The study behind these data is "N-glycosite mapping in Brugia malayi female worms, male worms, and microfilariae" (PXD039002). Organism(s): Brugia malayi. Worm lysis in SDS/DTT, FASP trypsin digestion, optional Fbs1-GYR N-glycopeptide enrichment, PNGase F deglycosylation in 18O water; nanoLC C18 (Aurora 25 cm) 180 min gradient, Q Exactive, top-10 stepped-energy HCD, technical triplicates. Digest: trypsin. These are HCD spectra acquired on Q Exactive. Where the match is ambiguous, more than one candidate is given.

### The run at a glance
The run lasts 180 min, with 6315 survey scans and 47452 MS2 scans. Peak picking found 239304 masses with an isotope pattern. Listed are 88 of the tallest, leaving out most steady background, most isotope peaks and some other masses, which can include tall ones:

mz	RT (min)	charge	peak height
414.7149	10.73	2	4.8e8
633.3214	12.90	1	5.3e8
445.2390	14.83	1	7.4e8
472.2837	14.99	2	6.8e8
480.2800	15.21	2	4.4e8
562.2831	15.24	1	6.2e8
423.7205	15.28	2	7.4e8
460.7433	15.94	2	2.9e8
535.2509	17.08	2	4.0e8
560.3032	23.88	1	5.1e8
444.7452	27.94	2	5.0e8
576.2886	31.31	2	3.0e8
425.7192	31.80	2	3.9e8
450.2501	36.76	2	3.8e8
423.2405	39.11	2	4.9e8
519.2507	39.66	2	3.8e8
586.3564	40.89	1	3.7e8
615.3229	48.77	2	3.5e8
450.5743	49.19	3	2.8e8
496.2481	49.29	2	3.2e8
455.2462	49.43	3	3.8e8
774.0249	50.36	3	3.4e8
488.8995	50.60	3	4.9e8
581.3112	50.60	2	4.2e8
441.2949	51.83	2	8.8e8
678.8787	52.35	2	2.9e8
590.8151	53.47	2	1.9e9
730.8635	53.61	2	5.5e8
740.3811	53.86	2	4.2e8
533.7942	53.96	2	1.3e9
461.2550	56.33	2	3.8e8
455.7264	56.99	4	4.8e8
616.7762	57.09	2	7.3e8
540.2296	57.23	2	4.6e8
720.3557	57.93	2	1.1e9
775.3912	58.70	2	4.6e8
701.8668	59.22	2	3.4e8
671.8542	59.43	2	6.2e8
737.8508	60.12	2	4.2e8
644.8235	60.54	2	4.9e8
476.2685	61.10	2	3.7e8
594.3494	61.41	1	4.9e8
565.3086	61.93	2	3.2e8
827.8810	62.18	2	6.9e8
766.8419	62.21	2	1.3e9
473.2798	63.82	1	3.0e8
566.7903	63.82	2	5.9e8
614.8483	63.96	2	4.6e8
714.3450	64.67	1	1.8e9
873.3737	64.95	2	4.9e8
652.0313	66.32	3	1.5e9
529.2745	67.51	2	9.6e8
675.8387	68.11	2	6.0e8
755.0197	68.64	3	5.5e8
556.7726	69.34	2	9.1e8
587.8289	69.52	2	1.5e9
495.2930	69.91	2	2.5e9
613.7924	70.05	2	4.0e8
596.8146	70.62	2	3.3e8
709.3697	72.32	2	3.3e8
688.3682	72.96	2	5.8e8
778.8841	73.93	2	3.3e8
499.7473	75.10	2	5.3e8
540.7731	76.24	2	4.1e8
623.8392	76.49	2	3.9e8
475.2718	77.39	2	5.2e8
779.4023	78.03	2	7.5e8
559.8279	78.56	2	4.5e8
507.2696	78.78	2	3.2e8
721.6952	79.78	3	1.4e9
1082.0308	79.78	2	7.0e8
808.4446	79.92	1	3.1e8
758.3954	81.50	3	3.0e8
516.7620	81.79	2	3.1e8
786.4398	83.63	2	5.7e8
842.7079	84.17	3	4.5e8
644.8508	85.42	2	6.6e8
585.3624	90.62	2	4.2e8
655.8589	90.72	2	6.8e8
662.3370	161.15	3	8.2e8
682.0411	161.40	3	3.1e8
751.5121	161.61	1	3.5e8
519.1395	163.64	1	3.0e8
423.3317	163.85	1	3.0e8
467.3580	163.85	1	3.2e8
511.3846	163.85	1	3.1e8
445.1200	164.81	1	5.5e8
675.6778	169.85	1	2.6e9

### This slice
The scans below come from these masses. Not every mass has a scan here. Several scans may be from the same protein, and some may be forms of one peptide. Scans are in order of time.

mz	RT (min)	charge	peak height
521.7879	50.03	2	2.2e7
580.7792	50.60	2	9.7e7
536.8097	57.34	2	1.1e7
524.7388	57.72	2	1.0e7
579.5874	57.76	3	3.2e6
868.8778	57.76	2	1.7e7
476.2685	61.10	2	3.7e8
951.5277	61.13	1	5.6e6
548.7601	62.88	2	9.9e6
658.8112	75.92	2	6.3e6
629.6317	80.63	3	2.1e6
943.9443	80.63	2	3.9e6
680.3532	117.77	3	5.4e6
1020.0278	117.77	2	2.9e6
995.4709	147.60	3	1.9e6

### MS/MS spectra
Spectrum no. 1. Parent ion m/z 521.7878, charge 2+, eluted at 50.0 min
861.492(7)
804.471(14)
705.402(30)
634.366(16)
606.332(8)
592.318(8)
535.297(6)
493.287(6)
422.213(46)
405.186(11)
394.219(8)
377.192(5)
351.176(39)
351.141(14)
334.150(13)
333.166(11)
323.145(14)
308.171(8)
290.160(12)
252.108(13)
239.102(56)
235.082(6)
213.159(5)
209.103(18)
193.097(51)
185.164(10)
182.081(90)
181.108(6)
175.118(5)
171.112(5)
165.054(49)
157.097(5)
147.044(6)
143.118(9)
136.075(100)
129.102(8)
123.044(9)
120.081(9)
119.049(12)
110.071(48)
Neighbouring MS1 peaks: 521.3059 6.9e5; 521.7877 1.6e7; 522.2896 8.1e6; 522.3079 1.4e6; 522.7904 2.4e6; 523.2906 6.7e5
Rank 1: VNHAVIAVGY, tentative; or VNHAVLAVGY, tentative
Leucine and isoleucine cannot be told apart here.
Source protein: Asparagine--tRNA ligase, cytoplasmic (Bma-nars-1.6, A0A4E9FJW9)
Peaks accounted for, taking the likeliest candidate:
110.071	H immonium
129.102	internal-VG-CO
136.075	Y immonium
143.118	internal-AV-CO
157.097	internal-VG
171.112	internal-AV
181.108	internal-HA-CO
182.081	y1
185.164	internal-VI-CO
209.103	internal-HA
213.159	internal-VI
239.102	y2
252.108	internal-NH
308.171	internal-HAV
323.145	internal-NHA
333.166	b3-H2O
334.150	b3-NH3
351.176	b3
394.219	a4
405.186	b4-NH3
422.213	b4
634.366	b6
705.402	b7
804.471	b8
861.492	b9

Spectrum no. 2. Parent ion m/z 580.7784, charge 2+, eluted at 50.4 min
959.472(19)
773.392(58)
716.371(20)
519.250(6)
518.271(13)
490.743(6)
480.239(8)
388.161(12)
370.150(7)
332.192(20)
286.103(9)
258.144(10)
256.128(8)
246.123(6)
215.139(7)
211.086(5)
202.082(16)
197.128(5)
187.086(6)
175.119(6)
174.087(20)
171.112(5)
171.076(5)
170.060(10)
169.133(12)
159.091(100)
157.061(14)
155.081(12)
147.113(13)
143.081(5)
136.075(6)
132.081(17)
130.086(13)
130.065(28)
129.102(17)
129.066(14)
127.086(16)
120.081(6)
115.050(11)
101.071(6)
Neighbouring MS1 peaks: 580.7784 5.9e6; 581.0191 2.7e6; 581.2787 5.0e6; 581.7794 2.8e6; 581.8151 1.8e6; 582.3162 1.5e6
Rank 1: NSWGPTWGQK, confident
Source protein: Asparagine--tRNA ligase, cytoplasmic (Bma-nars-1.6, A0A4E9FJW9)
Peaks accounted for:
101.071	Q immonium
127.086	internal-GP-CO
129.102	y1-H2O
130.086	y1-NH3
147.113	y1
155.081	internal-GP
159.091	W immonium
174.087	a2
202.082	b2
256.128	internal-GPT
258.144	y2-NH3
332.192	y3
370.150	b3-H2O
388.161	b3
480.239	y8++
518.271	y4
716.371	y6
773.392	y7
959.472	y8

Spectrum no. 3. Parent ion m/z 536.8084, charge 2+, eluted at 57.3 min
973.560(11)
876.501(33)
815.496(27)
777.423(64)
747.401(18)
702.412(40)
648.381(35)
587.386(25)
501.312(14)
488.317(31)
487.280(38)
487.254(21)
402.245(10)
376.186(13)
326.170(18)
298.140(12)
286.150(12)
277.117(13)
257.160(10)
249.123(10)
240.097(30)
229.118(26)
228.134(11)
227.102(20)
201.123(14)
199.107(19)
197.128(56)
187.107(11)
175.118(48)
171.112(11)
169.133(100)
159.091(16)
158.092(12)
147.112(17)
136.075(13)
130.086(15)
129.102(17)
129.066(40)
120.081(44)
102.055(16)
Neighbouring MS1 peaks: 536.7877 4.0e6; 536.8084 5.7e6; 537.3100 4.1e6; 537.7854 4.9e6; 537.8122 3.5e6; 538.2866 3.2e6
Rank 1: VPVEFVVQR, fairly confident
Source protein: Mannosyl-oligosaccharide glucosidase (Bm1_40265, A0A5S6PKB8)
Peaks accounted for:
102.055	E immonium
120.081	F immonium
158.092	y1-NH3
169.133	a2
175.118	y1
197.128	b2
201.123	internal-VE-CO
228.134	internal-VQ
229.118	internal-VE
249.123	internal-EF-CO
277.117	internal-EF
286.150	y2-NH3
326.170	internal-PVE
376.186	internal-VEF
402.245	y3
487.280	y8++
501.312	y4
648.381	y5
777.423	y6

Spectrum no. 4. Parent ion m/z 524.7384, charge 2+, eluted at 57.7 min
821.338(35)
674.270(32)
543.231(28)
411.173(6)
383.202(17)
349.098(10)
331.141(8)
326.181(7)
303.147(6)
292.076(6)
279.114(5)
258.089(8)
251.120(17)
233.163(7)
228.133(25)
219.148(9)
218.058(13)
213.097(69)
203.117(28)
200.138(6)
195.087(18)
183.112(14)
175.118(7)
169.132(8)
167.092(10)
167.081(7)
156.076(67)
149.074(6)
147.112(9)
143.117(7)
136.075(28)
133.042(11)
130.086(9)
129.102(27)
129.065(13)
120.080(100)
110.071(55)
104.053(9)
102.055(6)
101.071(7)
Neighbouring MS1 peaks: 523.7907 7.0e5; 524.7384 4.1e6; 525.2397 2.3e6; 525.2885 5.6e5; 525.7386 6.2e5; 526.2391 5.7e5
Rank 1: AGVFMC[+57.0215]GIGH, confident
Source protein: Asparagine--tRNA ligase, cytoplasmic (Bma-nars-1.6, A0A4E9FJW9)
Peaks accounted for:
101.071	a2
104.053	M immonium
110.071	H immonium
120.080	F immonium
129.065	b2
133.042	C(cam) immonium
156.076	y1
195.087	y2-H2O
200.138	a3
213.097	y2
218.058	internal-C[+57.0215]G
228.133	b3
251.120	internal-FM-CO
279.114	internal-FM
292.076	internal-MC[+57.0215]
326.181	y3
331.141	internal-C[+57.0215]GI
349.098	internal-MC[+57.0215]G
383.202	y4
411.173	y7++
543.231	y5
674.270	y6
821.338	y7

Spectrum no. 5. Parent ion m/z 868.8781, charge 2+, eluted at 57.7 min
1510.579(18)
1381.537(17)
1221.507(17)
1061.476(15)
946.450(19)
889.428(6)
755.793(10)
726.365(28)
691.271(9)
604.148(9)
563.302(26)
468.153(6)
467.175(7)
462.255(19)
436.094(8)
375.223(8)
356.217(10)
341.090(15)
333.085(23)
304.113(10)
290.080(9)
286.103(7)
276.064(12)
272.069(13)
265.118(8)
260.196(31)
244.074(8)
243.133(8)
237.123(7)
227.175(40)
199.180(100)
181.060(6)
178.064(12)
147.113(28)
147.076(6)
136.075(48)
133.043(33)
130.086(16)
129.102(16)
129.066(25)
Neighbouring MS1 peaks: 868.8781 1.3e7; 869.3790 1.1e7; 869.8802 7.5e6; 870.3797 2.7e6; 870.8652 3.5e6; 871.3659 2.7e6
Rank 1: IIEC[+57.0215]C[+57.0215]DGYYTSDIK, confident
Source protein: Bm10339 (Bm10339, A0A0J9XX87)
Peaks accounted for:
129.102	y1-H2O
130.086	y1-NH3
133.043	C(cam) immonium
136.075	Y immonium
147.113	y1
199.180	a2
227.175	b2
237.123	internal-YT-CO
243.133	internal-IE
260.196	y2
265.118	internal-YT
272.069	internal-EC[+57.0215]-H2O
276.064	internal-C[+57.0215]D
286.103	internal-TSD-H2O
290.080	internal-EC[+57.0215]
304.113	internal-TSD
333.085	internal-C[+57.0215]DG
356.217	b3
375.223	y3
436.094	internal-C[+57.0215]C[+57.0215]D
462.255	y4
467.175	internal-YTSD
563.302	y5
691.271	y11++
726.365	y6
755.793	y12++
889.428	y7
946.450	y8
1061.476	y9
1221.507	y10
1381.537	y11
1510.579	y12

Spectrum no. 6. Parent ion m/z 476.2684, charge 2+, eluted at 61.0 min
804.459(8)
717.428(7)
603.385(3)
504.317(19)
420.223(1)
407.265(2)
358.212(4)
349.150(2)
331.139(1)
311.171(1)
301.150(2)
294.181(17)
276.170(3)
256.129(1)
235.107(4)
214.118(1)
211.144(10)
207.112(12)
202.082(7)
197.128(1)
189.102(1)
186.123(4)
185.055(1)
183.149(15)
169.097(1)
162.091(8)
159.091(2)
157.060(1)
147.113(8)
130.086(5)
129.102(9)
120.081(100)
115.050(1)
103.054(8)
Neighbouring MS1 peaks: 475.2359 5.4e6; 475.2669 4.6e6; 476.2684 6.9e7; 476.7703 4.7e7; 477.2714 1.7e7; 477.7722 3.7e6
Rank 1: FSNVPIFK, confident
Source protein: Asparagine--tRNA ligase, cytoplasmic (Bma-nars-1.6, A0A4E9FJW9)
Peaks accounted for:
120.081	F immonium
129.102	y1-H2O
130.086	y1-NH3
147.113	y1
183.149	internal-PI-CO
186.123	internal-NV-CO
197.128	internal-VP
202.082	internal-SN
207.112	a2
211.144	internal-PI
214.118	internal-NV
235.107	b2
276.170	y2-H2O
294.181	y2
301.150	internal-SNV
311.171	internal-NVP
331.139	b3-H2O
349.150	b3
358.212	internal-PIF
407.265	y3
504.317	y4
603.385	y5
717.428	y6
804.459	y7

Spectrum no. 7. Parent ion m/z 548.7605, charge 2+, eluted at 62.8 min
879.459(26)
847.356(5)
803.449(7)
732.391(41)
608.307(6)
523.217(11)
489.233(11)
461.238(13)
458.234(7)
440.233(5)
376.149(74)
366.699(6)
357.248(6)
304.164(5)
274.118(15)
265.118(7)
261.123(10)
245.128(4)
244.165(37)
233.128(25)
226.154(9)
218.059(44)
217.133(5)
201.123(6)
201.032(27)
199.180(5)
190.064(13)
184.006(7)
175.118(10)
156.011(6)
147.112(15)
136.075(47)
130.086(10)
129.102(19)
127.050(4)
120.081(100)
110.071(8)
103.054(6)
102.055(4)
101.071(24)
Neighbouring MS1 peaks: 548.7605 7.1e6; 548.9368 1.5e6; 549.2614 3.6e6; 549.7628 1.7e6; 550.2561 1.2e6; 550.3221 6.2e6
Rank 1: GC[+57.0215]FPYDIPK, confident
Source protein: Bm10339 (Bm10339, A0A0J9XX87)
Peaks accounted for:
120.081	F immonium
129.102	y1-H2O
130.086	y1-NH3
136.075	Y immonium
147.112	y1
190.064	a2
217.133	internal-FP-CO
218.059	b2
226.154	y2-H2O
233.128	internal-PY-CO
244.165	y2
245.128	internal-FP
261.123	internal-PY
357.248	y3
366.699	y6++
376.149	internal-PYD
440.233	y7++
489.233	internal-PYDI
523.217	internal-FPYD
732.391	y6
879.459	y7

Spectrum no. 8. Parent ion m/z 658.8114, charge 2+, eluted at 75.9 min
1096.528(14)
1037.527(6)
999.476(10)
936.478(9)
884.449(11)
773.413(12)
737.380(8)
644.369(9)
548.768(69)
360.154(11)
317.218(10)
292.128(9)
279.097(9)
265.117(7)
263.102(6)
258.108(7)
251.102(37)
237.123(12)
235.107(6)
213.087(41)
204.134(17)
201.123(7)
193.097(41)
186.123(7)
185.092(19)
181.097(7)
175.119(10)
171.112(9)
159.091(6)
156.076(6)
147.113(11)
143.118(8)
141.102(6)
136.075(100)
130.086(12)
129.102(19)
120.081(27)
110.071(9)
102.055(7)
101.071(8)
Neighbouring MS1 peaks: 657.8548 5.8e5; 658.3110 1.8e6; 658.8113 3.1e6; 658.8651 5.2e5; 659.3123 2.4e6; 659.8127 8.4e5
Rank 1: GYPDFYQELGK, confident
Source protein: Mannosyl-oligosaccharide glucosidase (Bm1_40265, A0A5S6PKB8)
Peaks accounted for:
101.071	Q immonium
102.055	E immonium
120.081	F immonium
129.102	y1-H2O
130.086	y1-NH3
136.075	Y immonium
143.118	internal-LG-CO
147.113	y1
171.112	internal-LG
185.092	internal-PD-CO
186.123	y2-H2O
193.097	a2
204.134	y2
213.087	internal-PD
235.107	internal-DF-CO
258.108	internal-QE
263.102	internal-DF
292.128	internal-YQ
317.218	y3
360.154	internal-PDF
548.768	y9++
737.380	y6
884.449	y7
999.476	y8
1096.528	y9

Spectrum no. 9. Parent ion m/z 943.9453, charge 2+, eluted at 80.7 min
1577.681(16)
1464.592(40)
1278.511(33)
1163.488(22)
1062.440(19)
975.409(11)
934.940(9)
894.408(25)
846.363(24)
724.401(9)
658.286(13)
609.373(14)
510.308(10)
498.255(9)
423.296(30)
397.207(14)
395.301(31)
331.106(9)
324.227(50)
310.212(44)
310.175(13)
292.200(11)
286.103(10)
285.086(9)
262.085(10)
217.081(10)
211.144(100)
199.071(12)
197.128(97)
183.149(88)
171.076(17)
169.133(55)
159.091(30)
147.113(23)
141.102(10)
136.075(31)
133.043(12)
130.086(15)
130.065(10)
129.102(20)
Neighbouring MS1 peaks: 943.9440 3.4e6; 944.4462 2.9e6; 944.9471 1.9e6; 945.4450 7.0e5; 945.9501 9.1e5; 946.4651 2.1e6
Rank 1: VPLLWDTSESTC[+57.0215]TSYK, confident
Source protein: Bm10339 (Bm10339, A0A0J9XX87)
Peaks accounted for:
129.102	y1-H2O
130.086	y1-NH3
133.043	C(cam) immonium
136.075	Y immonium
147.113	y1
159.091	W immonium
169.133	a2
183.149	internal-PL-CO
197.128	b2
199.071	internal-DT-H2O
211.144	internal-PL
217.081	internal-DT
262.085	internal-TC[+57.0215]
292.200	b3-H2O
310.175	y2
310.212	b3
324.227	internal-PLL
395.301	a4
397.207	y3
423.296	b4
498.255	y4
510.308	internal-PLLW
609.373	b5
658.286	y5
724.401	b6
846.363	y7
894.408	y15++
934.940	parent-H2O++
975.409	y8
1062.440	y9
1163.488	y10
1278.511	y11
1464.592	y12
1577.681	y13

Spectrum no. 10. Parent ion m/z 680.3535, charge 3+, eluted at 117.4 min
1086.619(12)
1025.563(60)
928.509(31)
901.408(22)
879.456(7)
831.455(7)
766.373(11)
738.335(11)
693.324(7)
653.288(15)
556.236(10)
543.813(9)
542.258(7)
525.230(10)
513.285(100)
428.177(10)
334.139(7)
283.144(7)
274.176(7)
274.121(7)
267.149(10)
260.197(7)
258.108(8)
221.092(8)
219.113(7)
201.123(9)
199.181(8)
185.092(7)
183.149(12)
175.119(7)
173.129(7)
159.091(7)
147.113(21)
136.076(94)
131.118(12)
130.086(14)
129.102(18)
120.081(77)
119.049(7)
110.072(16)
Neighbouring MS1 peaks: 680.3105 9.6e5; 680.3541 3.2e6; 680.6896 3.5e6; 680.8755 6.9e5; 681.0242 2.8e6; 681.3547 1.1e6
Rank 1: YGLADAFYLPPSNEQILK, fairly confident
Source protein: Asparagine--tRNA ligase, cytoplasmic (Bma-nars-1.6, A0A4E9FJW9)
Peaks accounted for:
120.081	F immonium
129.102	y1-H2O
130.086	y1-NH3
136.076	Y immonium
147.113	y1
185.092	internal-PS
219.113	internal-AF
221.092	b2
258.108	internal-EQ
260.197	y2
334.139	internal-DAF
428.177	internal-PSNE
513.285	y9++
525.230	internal-PPSNE
556.236	internal-PSNEQ
653.288	internal-PPSNEQ
831.455	y7
901.408	b8
928.509	y8
1025.563	y9

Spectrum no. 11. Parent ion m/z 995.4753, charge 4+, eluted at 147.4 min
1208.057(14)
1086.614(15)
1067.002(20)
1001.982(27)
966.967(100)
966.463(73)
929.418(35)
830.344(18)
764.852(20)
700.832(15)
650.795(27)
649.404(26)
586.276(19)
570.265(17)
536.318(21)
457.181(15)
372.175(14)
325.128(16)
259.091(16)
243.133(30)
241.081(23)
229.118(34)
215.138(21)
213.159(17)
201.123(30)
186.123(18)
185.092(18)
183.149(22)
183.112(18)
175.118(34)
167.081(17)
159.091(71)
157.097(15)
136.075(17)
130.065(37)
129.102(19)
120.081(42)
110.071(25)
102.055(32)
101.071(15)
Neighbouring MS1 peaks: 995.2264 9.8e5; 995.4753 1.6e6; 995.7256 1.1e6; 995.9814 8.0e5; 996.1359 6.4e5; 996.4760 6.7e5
Rank 1: none found

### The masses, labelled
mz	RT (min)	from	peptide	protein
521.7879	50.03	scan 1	VNHAVIAVGY (I or L uncertain)	Bma-nars-1.6
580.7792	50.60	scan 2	NSWGPTWGQK	Bma-nars-1.6
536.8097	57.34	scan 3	VPVEFVVQR	Mannosyl-oligosaccharide glucosidase (A0A5S6PKB8)
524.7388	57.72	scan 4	AGVFMC[+57.0215]GIGH	Bma-nars-1.6
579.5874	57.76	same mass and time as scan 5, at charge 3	IIEC[+57.0215]C[+57.0215]DGYYTSDIK	Bm10339 (A0A0J9XX87)
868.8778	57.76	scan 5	IIEC[+57.0215]C[+57.0215]DGYYTSDIK	Bm10339 (A0A0J9XX87)
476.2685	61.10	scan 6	FSNVPIFK	Bma-nars-1.6
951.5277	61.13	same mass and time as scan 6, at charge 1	FSNVPIFK	Bma-nars-1.6
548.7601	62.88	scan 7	GC[+57.0215]FPYDIPK	Bm10339 (A0A0J9XX87)
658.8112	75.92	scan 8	GYPDFYQELGK	Mannosyl-oligosaccharide glucosidase (A0A5S6PKB8)
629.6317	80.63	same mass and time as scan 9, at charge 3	VPLLWDTSESTC[+57.0215]TSYK	Bm10339 (A0A0J9XX87)
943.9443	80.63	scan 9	VPLLWDTSESTC[+57.0215]TSYK	Bm10339 (A0A0J9XX87)
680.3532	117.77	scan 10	YGLADAFYLPPSNEQILK	Bma-nars-1.6
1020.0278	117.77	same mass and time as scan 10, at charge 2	YGLADAFYLPPSNEQILK	Bma-nars-1.6
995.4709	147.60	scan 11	unassigned	-

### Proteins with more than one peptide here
- Scans 1, 2, 4, 6 and 10: 5 peptides of Asparagine--tRNA ligase, cytoplasmic (Bma-nars-1.6, A0A4E9FJW9). These scans cover residues 624-641, 669-678, 691-700 and 707-724 of its 724 residues.
- Scans 3 and 8: 2 peptides of Mannosyl-oligosaccharide glucosidase (Bm1_40265, A0A5S6PKB8). These scans cover residues 335-345 and 444-452 of its 795 residues.
- Scans 5, 7 and 9: 3 peptides of Bm10339 (Bm10339, A0A0J9XX87). These scans cover residues 109-124, 141-154 and 156-164 of its 1043 residues.